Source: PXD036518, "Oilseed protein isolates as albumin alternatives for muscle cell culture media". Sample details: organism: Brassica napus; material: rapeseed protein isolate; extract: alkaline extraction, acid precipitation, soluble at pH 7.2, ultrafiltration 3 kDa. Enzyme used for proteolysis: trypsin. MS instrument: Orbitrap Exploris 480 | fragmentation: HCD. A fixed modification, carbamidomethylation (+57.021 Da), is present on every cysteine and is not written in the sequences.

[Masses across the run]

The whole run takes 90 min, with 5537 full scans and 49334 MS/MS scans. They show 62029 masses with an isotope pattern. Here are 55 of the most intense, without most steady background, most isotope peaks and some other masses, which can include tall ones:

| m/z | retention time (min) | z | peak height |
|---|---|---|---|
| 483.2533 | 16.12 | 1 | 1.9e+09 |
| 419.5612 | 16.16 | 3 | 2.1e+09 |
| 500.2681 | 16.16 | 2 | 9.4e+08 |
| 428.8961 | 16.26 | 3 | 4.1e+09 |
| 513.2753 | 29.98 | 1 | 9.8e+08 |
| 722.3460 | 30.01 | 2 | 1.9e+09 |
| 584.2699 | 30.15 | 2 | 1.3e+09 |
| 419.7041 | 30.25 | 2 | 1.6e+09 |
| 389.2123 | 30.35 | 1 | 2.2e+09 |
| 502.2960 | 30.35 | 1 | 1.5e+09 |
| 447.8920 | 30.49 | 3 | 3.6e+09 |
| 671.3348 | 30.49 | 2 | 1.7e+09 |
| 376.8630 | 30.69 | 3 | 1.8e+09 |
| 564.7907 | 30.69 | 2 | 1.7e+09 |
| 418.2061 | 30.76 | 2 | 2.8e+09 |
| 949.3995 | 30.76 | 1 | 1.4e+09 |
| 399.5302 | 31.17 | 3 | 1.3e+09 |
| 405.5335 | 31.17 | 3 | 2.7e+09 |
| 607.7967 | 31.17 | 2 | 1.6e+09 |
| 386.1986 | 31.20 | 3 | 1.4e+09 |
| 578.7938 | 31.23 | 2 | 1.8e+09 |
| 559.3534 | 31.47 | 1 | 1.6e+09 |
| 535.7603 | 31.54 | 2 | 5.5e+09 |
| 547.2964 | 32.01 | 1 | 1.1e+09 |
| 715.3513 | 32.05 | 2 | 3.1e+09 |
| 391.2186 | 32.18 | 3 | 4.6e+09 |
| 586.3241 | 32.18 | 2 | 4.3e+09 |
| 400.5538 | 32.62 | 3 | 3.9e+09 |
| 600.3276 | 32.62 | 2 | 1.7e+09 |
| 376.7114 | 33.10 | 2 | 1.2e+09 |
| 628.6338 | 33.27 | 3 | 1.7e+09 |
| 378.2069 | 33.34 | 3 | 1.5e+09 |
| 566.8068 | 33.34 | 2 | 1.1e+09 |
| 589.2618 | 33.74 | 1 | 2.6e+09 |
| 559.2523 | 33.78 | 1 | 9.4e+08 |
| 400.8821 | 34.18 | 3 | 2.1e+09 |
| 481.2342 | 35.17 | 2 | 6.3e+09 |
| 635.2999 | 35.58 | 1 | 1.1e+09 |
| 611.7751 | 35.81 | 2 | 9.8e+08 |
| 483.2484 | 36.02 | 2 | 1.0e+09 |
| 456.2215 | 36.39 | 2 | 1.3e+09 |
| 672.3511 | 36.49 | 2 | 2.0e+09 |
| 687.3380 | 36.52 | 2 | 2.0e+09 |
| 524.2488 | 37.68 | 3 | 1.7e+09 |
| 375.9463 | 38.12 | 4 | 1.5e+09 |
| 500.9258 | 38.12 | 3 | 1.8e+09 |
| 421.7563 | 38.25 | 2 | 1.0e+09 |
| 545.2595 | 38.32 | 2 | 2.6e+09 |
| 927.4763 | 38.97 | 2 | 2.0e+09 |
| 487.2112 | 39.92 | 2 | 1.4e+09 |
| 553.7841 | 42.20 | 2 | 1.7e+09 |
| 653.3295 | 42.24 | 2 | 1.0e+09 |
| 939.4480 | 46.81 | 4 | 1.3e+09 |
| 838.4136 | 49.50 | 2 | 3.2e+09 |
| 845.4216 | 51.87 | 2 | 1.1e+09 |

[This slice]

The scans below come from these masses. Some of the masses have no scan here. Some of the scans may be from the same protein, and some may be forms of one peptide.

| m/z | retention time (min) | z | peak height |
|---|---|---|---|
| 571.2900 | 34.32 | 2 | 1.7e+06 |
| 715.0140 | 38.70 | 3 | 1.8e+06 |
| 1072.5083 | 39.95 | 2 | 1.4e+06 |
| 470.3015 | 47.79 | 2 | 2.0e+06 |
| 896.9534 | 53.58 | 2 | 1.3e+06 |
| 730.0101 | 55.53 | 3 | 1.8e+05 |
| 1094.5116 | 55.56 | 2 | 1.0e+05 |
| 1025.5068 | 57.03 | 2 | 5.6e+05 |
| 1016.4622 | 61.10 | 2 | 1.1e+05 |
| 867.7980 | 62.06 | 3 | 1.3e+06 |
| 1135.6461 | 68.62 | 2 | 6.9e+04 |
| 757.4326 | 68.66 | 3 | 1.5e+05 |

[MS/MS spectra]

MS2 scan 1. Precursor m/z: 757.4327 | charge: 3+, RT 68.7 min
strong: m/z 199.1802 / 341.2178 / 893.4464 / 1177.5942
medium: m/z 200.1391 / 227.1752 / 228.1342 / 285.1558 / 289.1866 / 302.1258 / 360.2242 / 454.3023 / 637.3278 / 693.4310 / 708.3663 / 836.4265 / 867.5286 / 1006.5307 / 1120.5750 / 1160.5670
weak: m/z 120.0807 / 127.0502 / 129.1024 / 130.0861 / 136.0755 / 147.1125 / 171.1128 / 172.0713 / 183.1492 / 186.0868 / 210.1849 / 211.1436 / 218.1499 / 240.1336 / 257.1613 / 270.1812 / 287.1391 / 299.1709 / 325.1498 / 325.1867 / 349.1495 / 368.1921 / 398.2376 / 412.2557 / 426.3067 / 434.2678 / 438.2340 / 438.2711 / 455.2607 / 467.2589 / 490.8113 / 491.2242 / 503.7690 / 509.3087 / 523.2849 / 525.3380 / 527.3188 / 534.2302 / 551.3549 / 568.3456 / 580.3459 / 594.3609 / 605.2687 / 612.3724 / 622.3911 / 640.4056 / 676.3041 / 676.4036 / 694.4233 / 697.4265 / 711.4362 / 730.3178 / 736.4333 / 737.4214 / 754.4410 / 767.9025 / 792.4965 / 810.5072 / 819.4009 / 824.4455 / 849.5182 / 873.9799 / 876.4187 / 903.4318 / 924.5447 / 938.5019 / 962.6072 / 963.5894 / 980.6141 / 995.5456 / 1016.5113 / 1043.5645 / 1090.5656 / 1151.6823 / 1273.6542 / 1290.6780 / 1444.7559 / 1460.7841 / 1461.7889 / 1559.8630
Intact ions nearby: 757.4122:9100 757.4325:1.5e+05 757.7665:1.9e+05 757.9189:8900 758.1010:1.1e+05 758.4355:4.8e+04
Labelled peaks: [(147.1125, "y1 +K"), (218.1499, "y2 +A"), (289.1866, "y3 +A"), (360.2242, "y4 +A"), (523.2849, "y5 +Y"), (637.3278, "y6 +N"), (708.3663, "y7 +A"), (836.4265, "y8 +Q"), (893.4464, "y9 +G"), (1006.5307, "y10 +I"), (503.7690, "y10++"), (1120.5750, "y11 +N"), (1177.5942, "y12 +G"), (1290.6780, "y13 +I"), (1460.7841, "y15 +GL"), (1559.8630, "y16 +V"), (227.1752, "b2 +II"), (341.2178, "b3 +N"), (454.3023, "b4 +I"), (525.3380, "b5 +A"), (612.3724, "b6 +S"), (711.4362, "b7 +V"), (810.5072, "b8 +V"), (867.5286, "b9 +G"), (980.6141, "b10 +L"), (129.1024, "y1-H2O"), (130.0861, "y1-NH3"), (200.1391, "y2-H2O"), (819.4009, "y8-NH3"), (876.4187, "y9-NH3"), (1160.5670, "y12-NH3"), (1273.6542, "y13-NH3"), (594.3609, "b6-H2O"), (693.4310, "b7-H2O"), (792.4965, "b8-H2O"), (849.5182, "b9-H2O"), (962.6072, "b10-H2O"), (963.5894, "b10-NH3"), (199.1802, "a2"), (426.3067, "a4"), (171.1128, "int(GL)"), (172.0713, "int(GN)"), (186.0868, "int(GQ)"), (228.1342, "int(IN)"), (270.1812, "int(VGL)"), (285.1558, "int(IGN)"), (299.1709, "int(NIA)"), (349.1495, "int(ANY)"), (398.2376, "int(LIGN)"), (412.2557, "int(INIA)"), (136.0755, "imm(Y)"), (1461.7889, "y15 M+1")]
First choice: IINIASVVGLIGNIGQANYAAAK (prob. 99%)

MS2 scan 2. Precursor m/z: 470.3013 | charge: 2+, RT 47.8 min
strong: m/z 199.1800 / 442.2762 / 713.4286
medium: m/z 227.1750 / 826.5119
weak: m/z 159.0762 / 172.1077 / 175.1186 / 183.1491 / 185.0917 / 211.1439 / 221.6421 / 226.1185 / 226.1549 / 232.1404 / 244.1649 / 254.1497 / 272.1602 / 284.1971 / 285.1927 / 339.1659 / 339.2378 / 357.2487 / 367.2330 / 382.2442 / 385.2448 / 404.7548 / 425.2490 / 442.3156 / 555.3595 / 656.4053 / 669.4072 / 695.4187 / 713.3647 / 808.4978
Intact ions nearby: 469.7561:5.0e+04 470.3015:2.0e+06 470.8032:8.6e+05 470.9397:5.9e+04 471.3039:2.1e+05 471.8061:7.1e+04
Labelled peaks: [(175.1186, "y1 +R"), (232.1404, "y2 +G"), (442.2762, "y4 +PL"), (221.6421, "y4++"), (555.3595, "y5 +I"), (656.4053, "y6 +T"), (713.4286, "y7 +G"), (826.5119, "y8 +L"), (227.1750, "b2 +IL"), (284.1971, "b3 +G"), (385.2448, "b4 +T"), (425.2490, "y4-NH3"), (695.4187, "y7-H2O"), (808.4978, "y8-H2O"), (404.7548, "y8-H2O++"), (367.2330, "b4-H2O"), (199.1800, "a2"), (357.2487, "a4"), (159.0762, "int(GT)"), (183.1491, "int(IP-CO)"), (211.1439, "int(IP)"), (254.1497, "int(LGT-H2O)"), (272.1602, "int(LGT)")]
First choice: ILGTIPLGR (prob. 99%)

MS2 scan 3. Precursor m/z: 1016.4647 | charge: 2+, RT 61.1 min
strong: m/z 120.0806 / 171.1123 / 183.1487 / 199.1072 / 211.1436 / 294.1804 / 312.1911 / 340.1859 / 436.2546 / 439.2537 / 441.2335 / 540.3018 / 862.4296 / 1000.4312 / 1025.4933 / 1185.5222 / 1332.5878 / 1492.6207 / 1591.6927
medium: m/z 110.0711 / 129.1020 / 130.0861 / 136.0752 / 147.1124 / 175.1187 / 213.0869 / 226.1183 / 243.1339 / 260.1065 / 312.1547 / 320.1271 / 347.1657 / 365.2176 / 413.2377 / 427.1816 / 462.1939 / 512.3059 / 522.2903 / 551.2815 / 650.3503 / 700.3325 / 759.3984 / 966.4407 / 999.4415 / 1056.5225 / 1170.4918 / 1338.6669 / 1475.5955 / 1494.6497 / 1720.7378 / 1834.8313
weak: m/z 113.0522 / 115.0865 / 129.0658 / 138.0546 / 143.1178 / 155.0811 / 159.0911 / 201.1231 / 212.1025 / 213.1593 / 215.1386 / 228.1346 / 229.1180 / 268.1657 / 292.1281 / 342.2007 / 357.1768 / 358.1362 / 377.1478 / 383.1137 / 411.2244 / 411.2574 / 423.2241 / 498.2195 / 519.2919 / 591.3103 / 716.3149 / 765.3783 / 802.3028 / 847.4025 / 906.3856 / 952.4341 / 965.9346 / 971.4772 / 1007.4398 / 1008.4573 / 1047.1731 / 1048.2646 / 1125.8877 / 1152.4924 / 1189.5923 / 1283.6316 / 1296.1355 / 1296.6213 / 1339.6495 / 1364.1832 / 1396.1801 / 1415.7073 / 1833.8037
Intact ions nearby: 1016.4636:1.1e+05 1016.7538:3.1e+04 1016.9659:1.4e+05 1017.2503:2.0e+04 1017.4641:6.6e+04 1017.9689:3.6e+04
Labelled peaks: [(147.1124, "y1 +K"), (294.1804, "y2 +F"), (365.2176, "y3 +A"), (436.2546, "y4 +A"), (551.2815, "y5 +D"), (650.3503, "y6 +V"), (765.3783, "y7 +D"), (862.4296, "y8 +P"), (1025.4933, "y9 +Y"), (1185.5222, "y10 +C"), (1332.5878, "y11 +F"), (1492.6207, "y12 +C"), (1591.6927, "y13 +V"), (1720.7378, "y14 +E"), (1833.8037, "y15 +I"), (965.9346, "y16++ +P"), (199.1072, "b2 +TP"), (312.1911, "b3 +I"), (441.2335, "b4 +E"), (540.3018, "b5 +V"), (700.3325, "b6 +C"), (847.4025, "b7 +F"), (1007.4398, "b8 +C"), (1170.4918, "b9 +Y"), (129.1020, "y1-H2O"), (130.0861, "y1-NH3"), (1008.4573, "y9-NH3"), (1475.5955, "y12-NH3"), (423.2241, "b4-H2O"), (522.2903, "b5-H2O"), (1152.4924, "b9-H2O"), (171.1123, "a2"), (413.2377, "a4"), (512.3059, "a5"), (183.1487, "int(PI-CO)"), (201.1231, "int(EV-CO)"), (211.1436, "int(PI)"), (213.0869, "int(PD)"), (215.1386, "int(IE-CO)"), (229.1180, "int(EV)"), (243.1339, "int(IE)"), (260.1065, "int(VC)"), (312.1547, "int(PDV)"), (340.1859, "int(PIE)"), (342.2007, "int(IEV)"), (357.1768, "int(VDAA)"), (427.1816, "int(PDVD)"), (439.2537, "int(PIEV)"), (498.2195, "int(PDVDA)"), (120.0806, "imm(F)"), (136.0752, "imm(Y)"), (966.4407, "y16++ M+1")]
First choice: TPIEVCFCYPDVDAAFK (prob. 99%)

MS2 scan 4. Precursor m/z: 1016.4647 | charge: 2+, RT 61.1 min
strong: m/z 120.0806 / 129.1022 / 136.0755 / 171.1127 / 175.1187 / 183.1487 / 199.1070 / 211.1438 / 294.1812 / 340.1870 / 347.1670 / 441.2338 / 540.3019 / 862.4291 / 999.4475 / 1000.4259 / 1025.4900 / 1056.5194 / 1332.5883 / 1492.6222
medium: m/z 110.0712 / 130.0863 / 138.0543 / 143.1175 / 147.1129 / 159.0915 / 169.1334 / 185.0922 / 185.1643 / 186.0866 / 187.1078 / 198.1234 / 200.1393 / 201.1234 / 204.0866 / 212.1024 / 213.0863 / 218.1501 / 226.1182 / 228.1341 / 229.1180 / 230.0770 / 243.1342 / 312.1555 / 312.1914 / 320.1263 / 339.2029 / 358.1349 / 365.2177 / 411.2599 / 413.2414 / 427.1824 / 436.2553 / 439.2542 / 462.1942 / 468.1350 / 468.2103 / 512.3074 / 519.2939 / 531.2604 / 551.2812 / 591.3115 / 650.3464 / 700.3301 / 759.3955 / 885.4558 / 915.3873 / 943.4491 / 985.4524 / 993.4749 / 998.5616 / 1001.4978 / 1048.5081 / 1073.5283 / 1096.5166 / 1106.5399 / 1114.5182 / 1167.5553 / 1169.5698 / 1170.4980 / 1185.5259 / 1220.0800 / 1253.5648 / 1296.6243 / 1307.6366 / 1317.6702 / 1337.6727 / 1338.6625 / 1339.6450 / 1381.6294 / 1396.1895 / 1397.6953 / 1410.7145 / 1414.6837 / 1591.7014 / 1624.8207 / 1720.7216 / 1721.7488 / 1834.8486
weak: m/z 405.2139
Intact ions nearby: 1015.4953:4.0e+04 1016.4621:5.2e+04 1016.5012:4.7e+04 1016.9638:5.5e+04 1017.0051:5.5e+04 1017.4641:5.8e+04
Same precursor as scan 3 and at about the same time. The peaks in common include that scan's y6, y8, y9, y10, y11, y12, y13 and y14.
Labelled peaks: [(147.1129, "y1 +K"), (294.1812, "y2 +F"), (365.2177, "y3 +A"), (436.2553, "y4 +A"), (551.2812, "y5 +D"), (650.3464, "y6 +V"), (862.4291, "y8 +PD"), (1025.4900, "y9 +Y"), (1185.5259, "y10 +C"), (1332.5883, "y11 +F"), (1492.6222, "y12 +C"), (1591.7014, "y13 +V"), (1720.7216, "y14 +E"), (199.1070, "b2 +TP"), (312.1914, "b3 +I"), (441.2338, "b4 +E"), (540.3019, "b5 +V"), (700.3301, "b6 +C"), (1170.4980, "b9 +FCY"), (129.1022, "y1-H2O"), (130.0863, "y1-NH3"), (171.1127, "a2"), (413.2414, "a4"), (512.3074, "a5"), (312.1555, "int(PDV)"), (340.1870, "int(PIE)"), (427.1824, "int(PDVD)"), (439.2542, "int(PIEV)"), (468.1350, "int(CFC)"), (120.0806, "imm(F)"), (136.0755, "imm(Y)")]
First choice: TPIEVCFCYPDVDAAFK (prob. 99%)

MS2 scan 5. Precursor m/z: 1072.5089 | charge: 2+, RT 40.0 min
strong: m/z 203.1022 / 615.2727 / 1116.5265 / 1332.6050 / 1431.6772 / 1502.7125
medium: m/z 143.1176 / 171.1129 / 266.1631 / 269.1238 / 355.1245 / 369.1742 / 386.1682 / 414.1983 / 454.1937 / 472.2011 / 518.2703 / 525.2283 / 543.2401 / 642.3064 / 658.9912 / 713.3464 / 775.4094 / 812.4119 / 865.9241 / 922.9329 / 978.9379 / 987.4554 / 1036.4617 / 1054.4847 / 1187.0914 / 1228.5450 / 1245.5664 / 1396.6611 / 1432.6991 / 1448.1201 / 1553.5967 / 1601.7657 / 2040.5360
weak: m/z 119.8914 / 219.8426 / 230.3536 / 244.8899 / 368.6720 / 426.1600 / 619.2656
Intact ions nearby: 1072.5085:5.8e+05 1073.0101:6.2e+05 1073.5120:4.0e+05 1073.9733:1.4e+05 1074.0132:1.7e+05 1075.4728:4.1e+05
Labelled peaks: [(518.2703, "y4"), (775.4094, "y6 +KE"), (1116.5265, "y9 +PED"), (1245.5664, "y10 +E"), (1332.6050, "y11 +S"), (1431.6772, "y12 +V"), (1502.7125, "y13 +A"), (1601.7657, "y14 +V"), (922.9329, "y17++ +N(+0.98)GA"), (987.4554, "y18++ +E"), (171.1129, "b2 +AV"), (472.2011, "b5 +EN(+0.98)G"), (543.2401, "b6 +A"), (642.3064, "b7 +V"), (713.3464, "b8 +A"), (812.4119, "b9 +V"), (1228.5450, "y10-NH3"), (978.9379, "y18-NH3++"), (454.1937, "b5-H2O"), (525.2283, "b6-H2O"), (143.1176, "a2")]
First choice: AVEN(+0.98)GAVAVSEPEDKEWGQK (prob. 55%)

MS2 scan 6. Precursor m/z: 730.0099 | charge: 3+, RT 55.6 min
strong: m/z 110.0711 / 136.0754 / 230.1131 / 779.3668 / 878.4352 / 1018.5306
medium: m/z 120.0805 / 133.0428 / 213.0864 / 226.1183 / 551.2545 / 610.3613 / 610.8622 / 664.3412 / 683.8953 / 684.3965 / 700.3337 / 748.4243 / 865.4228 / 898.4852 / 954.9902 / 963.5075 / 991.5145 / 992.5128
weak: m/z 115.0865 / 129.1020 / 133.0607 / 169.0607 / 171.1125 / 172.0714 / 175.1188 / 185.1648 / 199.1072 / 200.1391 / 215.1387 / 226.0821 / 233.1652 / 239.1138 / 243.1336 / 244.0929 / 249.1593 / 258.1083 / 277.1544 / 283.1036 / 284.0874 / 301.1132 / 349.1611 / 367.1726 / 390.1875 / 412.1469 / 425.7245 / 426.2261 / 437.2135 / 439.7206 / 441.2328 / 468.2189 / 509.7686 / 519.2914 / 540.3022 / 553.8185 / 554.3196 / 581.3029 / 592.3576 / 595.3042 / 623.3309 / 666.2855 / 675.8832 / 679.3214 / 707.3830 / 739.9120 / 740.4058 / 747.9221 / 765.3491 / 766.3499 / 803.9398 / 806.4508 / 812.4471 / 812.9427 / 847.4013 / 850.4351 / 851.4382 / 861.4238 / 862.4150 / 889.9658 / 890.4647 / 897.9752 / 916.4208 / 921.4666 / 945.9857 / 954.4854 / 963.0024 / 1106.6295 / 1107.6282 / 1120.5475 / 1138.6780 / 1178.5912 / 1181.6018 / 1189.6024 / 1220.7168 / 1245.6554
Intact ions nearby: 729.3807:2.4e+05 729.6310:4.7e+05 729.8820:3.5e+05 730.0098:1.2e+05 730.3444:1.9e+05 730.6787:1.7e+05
Compared with scan 3, the neutral mass is about 156.09 Da heavier. Shared peaks include that scan's b2, b4, b5, b6 and b7. Moved by the same mass: scan 3's y4 to 592.3576 (y5 here), y5 to 707.3830 (y6 here), y6 to 806.4508 (y7 here), y8 to 1018.5306 (y9 here), y9 to 1181.6018 (y10 here).
Labelled peaks: [(175.1188, "y1 +R"), (592.3576, "y5"), (707.3830, "y6 +D"), (806.4508, "y7 +V"), (1018.5306, "y9 +PD"), (509.7686, "y9++"), (1181.6018, "y10 +Y"), (199.1072, "b2 +TP"), (441.2328, "b4 +IE"), (540.3022, "b5 +V"), (700.3337, "b6 +C"), (847.4013, "b7 +F"), (171.1125, "a2"), (120.0805, "imm(F)"), (133.0428, "imm(C(cam))"), (136.0754, "imm(Y)")]
First choice: TPIEVCFCYPDVDAAFKR (prob. 99%)

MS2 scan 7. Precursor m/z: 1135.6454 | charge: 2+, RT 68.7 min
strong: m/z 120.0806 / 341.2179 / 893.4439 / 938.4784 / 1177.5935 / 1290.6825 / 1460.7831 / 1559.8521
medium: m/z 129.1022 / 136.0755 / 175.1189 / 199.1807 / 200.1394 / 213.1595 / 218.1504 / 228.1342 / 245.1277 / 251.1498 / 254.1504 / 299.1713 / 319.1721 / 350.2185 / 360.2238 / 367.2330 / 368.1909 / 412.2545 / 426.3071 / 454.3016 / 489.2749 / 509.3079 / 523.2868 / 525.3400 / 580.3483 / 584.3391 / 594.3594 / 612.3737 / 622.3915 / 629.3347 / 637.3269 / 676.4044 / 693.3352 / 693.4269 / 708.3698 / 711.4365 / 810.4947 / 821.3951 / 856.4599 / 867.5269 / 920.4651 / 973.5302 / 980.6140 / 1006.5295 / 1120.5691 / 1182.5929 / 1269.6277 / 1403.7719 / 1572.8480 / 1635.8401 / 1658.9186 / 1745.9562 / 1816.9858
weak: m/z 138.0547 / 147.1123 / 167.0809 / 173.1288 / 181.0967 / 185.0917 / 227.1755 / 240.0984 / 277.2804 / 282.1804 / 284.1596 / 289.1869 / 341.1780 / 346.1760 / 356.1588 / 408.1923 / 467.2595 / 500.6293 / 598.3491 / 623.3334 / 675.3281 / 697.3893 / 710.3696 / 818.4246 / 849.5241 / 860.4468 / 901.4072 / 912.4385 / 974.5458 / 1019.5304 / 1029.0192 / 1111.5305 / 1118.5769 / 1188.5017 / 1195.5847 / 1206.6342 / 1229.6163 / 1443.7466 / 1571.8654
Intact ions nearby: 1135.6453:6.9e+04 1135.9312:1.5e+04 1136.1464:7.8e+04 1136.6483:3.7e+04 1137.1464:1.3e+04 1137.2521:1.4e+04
The same neutral mass as scan 1, at another charge and at about the same time. Shared peaks include that scan's y7, y9, y10, y11, y12, y13, y15 and y16.
Labelled peaks: [(147.1123, "y1 +K"), (218.1504, "y2 +A"), (289.1869, "y3 +A"), (360.2238, "y4 +A"), (523.2868, "y5 +Y"), (637.3269, "y6 +N"), (708.3698, "y7 +A"), (893.4439, "y9 +GQ"), (1006.5295, "y10 +I"), (1120.5691, "y11 +N"), (1177.5935, "y12 +G"), (1290.6825, "y13 +I"), (1403.7719, "y14 +L"), (1460.7831, "y15 +G"), (1559.8521, "y16 +V"), (1658.9186, "y17 +V"), (1745.9562, "y18 +S"), (1816.9858, "y19 +A"), (227.1755, "b2 +II"), (341.2179, "b3 +N"), (454.3016, "b4 +I"), (525.3400, "b5 +A"), (612.3737, "b6 +S"), (711.4365, "b7 +V"), (867.5269, "b9 +VG"), (980.6140, "b10 +L"), (129.1022, "y1-H2O"), (200.1394, "y2-H2O"), (1443.7466, "y15-NH3"), (594.3594, "b6-H2O"), (693.4269, "b7-H2O"), (849.5241, "b9-H2O"), (199.1807, "a2"), (426.3071, "a4"), (228.1342, "int(IN)"), (299.1713, "int(NIA)"), (412.2545, "int(INIA)"), (136.0755, "imm(Y)")]
First choice: IINIASVVGLIGNIGQANYAAAK (prob. 99%)

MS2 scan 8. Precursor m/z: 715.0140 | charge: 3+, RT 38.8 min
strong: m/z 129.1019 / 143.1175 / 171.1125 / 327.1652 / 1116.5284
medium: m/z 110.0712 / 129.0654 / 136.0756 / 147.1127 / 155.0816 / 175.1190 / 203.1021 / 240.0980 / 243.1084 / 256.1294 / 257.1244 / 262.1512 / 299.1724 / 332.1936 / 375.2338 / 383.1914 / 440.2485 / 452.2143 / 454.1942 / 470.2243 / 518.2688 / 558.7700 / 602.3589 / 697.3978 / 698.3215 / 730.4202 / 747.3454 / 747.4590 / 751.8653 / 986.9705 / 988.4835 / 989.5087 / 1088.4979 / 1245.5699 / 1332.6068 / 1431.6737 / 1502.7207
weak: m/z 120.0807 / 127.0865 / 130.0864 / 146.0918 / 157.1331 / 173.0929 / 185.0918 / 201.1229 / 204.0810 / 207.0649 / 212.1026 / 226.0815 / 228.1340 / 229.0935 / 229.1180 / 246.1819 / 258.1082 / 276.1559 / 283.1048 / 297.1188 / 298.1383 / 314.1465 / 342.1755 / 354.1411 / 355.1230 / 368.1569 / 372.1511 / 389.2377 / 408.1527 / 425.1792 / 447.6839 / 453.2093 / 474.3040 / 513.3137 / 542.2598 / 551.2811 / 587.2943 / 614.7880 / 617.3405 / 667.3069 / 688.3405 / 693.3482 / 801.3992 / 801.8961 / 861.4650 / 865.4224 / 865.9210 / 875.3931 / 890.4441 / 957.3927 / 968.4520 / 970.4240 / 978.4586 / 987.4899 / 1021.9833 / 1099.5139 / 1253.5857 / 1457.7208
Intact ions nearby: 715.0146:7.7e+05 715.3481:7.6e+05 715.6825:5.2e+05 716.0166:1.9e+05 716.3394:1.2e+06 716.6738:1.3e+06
Labelled peaks: [(147.1127, "y1 +K"), (332.1936, "y3 +GQ"), (518.2688, "y4 +W"), (890.4441, "y7 +DKE"), (1116.5284, "y9 +PE"), (558.7700, "y9++"), (1245.5699, "y10 +E"), (1332.6068, "y11 +S"), (1431.6737, "y12 +V"), (1502.7207, "y13 +A"), (751.8653, "y13++"), (801.3992, "y14++ +V"), (865.4224, "y16++ +GA"), (986.9705, "y18++ +EN"), (171.1125, "b2 +AV"), (542.2598, "b6"), (1253.5857, "b13"), (129.1019, "y1-H2O"), (130.0864, "y1-NH3"), (1099.5139, "y9-NH3"), (614.7880, "y10-NH3++"), (978.4586, "y18-NH3++"), (453.2093, "b5-H2O"), (454.1942, "b5-NH3"), (143.1175, "a2"), (228.1340, "int(GAV)"), (243.1084, "int(NGA)"), (299.1724, "int(GAVA)"), (342.1755, "int(NGAV)"), (372.1511, "int(ENGA)"), (470.2243, "int(PEDK)"), (801.8961, "y14++ M+1"), (865.9210, "y16++ M+1")]
First choice: AVENGAVAVSEPEDKEWGQK (prob. 99%)

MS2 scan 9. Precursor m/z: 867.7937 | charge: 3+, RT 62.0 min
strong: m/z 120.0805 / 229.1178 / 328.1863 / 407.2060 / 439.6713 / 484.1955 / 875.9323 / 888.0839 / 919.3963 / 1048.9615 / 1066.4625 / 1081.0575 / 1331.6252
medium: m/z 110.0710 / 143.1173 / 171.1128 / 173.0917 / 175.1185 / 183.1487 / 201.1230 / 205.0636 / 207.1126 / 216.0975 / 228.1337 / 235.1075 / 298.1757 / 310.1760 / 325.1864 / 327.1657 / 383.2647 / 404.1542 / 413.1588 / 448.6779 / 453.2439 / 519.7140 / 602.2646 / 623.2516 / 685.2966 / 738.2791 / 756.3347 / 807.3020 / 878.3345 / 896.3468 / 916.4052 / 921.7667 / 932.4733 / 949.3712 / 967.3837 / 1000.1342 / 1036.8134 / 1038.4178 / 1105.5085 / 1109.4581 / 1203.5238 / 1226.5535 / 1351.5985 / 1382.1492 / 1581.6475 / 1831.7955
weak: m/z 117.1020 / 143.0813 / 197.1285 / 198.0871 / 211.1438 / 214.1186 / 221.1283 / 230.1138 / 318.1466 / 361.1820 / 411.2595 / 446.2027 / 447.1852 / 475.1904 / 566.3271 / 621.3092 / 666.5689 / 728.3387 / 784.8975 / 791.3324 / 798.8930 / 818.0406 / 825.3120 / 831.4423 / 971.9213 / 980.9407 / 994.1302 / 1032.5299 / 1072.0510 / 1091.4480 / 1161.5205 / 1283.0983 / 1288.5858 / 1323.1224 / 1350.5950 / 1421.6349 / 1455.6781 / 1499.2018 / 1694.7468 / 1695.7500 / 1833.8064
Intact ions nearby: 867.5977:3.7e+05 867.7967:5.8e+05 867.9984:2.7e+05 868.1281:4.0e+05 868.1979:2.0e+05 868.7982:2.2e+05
Labelled peaks: [(175.1185, "y1 +R"), (361.1820, "y3 +GE"), (1455.6781, "y12"), (728.3387, "y12++"), (875.9323, "y15++ +PVV"), (932.4733, "y16++ +I"), (1032.5299, "y18++ +SL"), (1081.0575, "y19++ +P"), (229.1178, "b2 +EV"), (328.1863, "b3 +V"), (1072.0510, "y19-H2O++"), (310.1760, "b3-H2O"), (201.1230, "a2"), (298.1757, "int(LPS)"), (411.2595, "int(LPSL)")]
First choice: EVVLPSLIPVVPEPELEREDGER (prob. 90%)
Probable co-eluting peptide: M(+15.99)GTSMVDSAAAAVQSFTPINQIHQHLCAFHFYAYDMTR (5+, m/z 867.40): b2 205.0636, y3 407.2060, b6 623.2516, y5 685.2966, b7 738.2791, y6 756.3347, b8 825.3120, b9 896.3468, y7 919.3963, b10 967.3837, b11 1038.4178, y8 1066.4625, b12 1109.4581, y9 1203.5238, y10 1350.5950, y11 1421.6349, y12 1581.6475, y13 1694.7468, y14 1831.7955

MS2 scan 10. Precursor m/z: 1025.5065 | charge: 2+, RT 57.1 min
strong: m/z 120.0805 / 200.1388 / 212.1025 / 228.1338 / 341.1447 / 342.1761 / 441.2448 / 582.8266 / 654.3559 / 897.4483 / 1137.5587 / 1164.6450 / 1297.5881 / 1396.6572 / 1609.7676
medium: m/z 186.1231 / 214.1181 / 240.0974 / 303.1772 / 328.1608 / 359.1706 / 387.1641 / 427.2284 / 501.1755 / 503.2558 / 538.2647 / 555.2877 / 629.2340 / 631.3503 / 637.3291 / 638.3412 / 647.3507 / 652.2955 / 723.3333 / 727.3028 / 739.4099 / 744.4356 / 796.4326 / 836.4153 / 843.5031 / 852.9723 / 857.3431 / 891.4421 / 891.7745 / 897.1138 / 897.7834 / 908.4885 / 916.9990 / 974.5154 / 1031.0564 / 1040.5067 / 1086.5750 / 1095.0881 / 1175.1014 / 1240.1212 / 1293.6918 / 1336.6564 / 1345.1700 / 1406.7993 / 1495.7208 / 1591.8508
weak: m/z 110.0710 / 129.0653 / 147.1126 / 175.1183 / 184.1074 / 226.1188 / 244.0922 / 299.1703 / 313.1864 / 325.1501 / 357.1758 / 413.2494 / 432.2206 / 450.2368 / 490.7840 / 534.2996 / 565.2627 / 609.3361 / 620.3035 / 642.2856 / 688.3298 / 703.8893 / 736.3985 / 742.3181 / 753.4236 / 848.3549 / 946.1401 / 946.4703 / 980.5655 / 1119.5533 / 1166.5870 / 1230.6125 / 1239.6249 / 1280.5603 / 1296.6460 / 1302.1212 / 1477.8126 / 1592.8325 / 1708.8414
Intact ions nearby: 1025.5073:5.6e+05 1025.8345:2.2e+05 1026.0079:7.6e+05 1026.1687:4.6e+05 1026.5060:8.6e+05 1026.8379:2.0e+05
Labelled peaks: [(147.1126, "y1 +K"), (450.2368, "y4 +MTA"), (565.2627, "y5 +D"), (652.2955, "y6 +S"), (723.3333, "y7 +A"), (836.4153, "y8 +I"), (1040.5067, "y10 +GF"), (1137.5587, "y11 +P"), (1297.5881, "y12 +C"), (1396.6572, "y13 +V"), (1495.7208, "y14 +V"), (1609.7676, "y15 +N"), (1708.8414, "y16 +V"), (228.1338, "b2 +NI"), (342.1761, "b3 +N"), (441.2448, "b4 +V"), (555.2877, "b5 +N"), (654.3559, "b6 +V"), (753.4236, "b7 +V"), (1119.5533, "y11-H2O"), (1280.5603, "y12-NH3"), (325.1501, "b3-NH3"), (538.2647, "b5-NH3"), (637.3291, "b6-NH3"), (736.3985, "b7-NH3"), (200.1388, "a2"), (413.2494, "a4"), (186.1231, "int(NV-CO)"), (214.1181, "int(NV)"), (313.1864, "int(VNV)"), (328.1608, "int(NVN)"), (427.2284, "int(NVNV)"), (120.0805, "imm(F)")]
First choice: NINVNVVCPGFIASDMTAK (prob. 99%)

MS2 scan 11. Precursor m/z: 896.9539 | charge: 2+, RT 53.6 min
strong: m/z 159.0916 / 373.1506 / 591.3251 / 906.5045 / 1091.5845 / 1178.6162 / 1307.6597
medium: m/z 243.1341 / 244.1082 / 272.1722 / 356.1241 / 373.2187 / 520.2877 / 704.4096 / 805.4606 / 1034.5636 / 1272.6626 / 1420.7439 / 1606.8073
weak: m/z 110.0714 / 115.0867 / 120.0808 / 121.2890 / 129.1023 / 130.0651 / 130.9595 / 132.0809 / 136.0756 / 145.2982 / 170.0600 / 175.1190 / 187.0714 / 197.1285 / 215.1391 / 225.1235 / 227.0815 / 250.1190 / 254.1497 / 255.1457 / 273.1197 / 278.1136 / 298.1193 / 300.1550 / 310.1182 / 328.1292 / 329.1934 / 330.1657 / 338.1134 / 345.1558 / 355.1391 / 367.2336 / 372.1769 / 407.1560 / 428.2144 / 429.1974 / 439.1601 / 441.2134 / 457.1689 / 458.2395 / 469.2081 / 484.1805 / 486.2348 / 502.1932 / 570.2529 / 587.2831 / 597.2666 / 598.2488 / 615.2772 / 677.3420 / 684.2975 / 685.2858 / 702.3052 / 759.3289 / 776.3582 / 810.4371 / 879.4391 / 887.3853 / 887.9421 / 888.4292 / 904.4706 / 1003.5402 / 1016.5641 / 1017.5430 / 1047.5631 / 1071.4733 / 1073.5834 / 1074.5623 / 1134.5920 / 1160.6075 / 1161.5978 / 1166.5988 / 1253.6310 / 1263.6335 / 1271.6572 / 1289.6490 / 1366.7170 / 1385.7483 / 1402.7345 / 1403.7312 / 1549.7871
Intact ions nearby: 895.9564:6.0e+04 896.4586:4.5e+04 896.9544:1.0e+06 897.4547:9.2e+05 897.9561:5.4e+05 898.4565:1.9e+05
Labelled peaks: [(175.1190, "y1 +R"), (272.1722, "y2 +P"), (373.2187, "y3 +T"), (520.2877, "y4 +F"), (591.3251, "y5 +A"), (704.4096, "y6 +I"), (805.4606, "y7 +T"), (906.5045, "y8 +T"), (1034.5636, "y9 +Q"), (1091.5845, "y10 +G"), (1178.6162, "y11 +S"), (1307.6597, "y12 +E"), (1420.7439, "y13 +L"), (1549.7871, "y14 +E"), (1606.8073, "y15 +G"), (244.1082, "b2 +WG"), (373.1506, "b3 +E"), (486.2348, "b4 +L"), (615.2772, "b5 +E"), (702.3052, "b6 +S"), (759.3289, "b7 +G"), (887.3853, "b8 +Q"), (255.1457, "y2-NH3"), (1017.5430, "y9-NH3"), (1073.5834, "y10-H2O"), (1074.5623, "y10-NH3"), (1160.6075, "y11-H2O"), (1161.5978, "y11-NH3"), (1289.6490, "y12-H2O"), (1402.7345, "y13-H2O"), (355.1391, "b3-H2O"), (597.2666, "b5-H2O"), (684.2975, "b6-H2O"), (1071.4733, "b10-H2O"), (345.1558, "a3"), (458.2395, "a4"), (587.2831, "a5"), (887.9421, "prec-H2O++"), (888.4292, "prec-NH3++"), (187.0714, "int(GE)"), (197.1285, "int(TI-H2O)"), (215.1391, "int(TI)"), (225.1235, "int(EL-H2O)"), (243.1341, "int(EL)"), (273.1197, "int(SGQ)"), (300.1550, "int(GEL)"), (330.1657, "int(LES)"), (372.1769, "int(ELE)"), (429.1974, "int(GELE)"), (120.0808, "imm(F)"), (159.0916, "imm(W)"), (1403.7312, "y13-H2O M+1")]
First choice: WGELESGQTTIAFTPR (prob. 90%)

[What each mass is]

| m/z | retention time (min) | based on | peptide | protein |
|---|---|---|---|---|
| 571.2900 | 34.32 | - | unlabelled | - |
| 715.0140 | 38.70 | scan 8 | AVENGAVAVSEPEDKEWGQK | hypothetical protein (A0A078J684) |
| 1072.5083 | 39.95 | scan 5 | AVEN(+0.98)GAVAVSEPEDKEWGQK (uncertain) | hypothetical protein (A0A078J684), if the peptide is right |
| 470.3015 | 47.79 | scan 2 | ILGTIPLGR | gbkr1 (or a close relative) |
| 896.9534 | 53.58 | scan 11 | WGELESGQTTIAFTPR | hypothetical protein (A0A078J684) |
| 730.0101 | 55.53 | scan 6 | TPIEVCFCYPDVDAAFKR | hypothetical protein (A0A078J684) |
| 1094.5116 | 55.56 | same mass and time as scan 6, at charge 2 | TPIEVCFCYPDVDAAFKR | hypothetical protein (A0A078J684) |
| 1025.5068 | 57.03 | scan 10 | NINVNVVCPGFIASDMTAK | gbkr1 (or a close relative) |
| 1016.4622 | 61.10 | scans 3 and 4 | TPIEVCFCYPDVDAAFK | hypothetical protein (A0A078J684) |
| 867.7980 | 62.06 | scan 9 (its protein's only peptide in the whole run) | EVVLPSLIPVVPEPELEREDGER | Protein transport protein SEC23 (A0ABQ8C721) (rests on one peptide) |
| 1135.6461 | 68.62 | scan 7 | IINIASVVGLIGNIGQANYAAAK | gbkr1 (or a close relative) |
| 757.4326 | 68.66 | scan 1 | IINIASVVGLIGNIGQANYAAAK | gbkr1 (or a close relative) |

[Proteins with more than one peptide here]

- Scans 1, 2, 7 and 10: 3 peptides of 3-oxoacyl-[acyl-carrier-protein] reductase 1, chloroplastic (gbkr1, Q93X62). These scans cover residues 209-231, 249-267 and 276-284 of its 320 residues. Each could also come from a close relative.
- Scans 3, 4, 6, 8 and 11: 4 peptides of hypothetical protein (BnaCnng38880D, A0A078J684). These scans cover residues 44-59 and 81-118 of its 137 residues. Scan 5 may belong here too.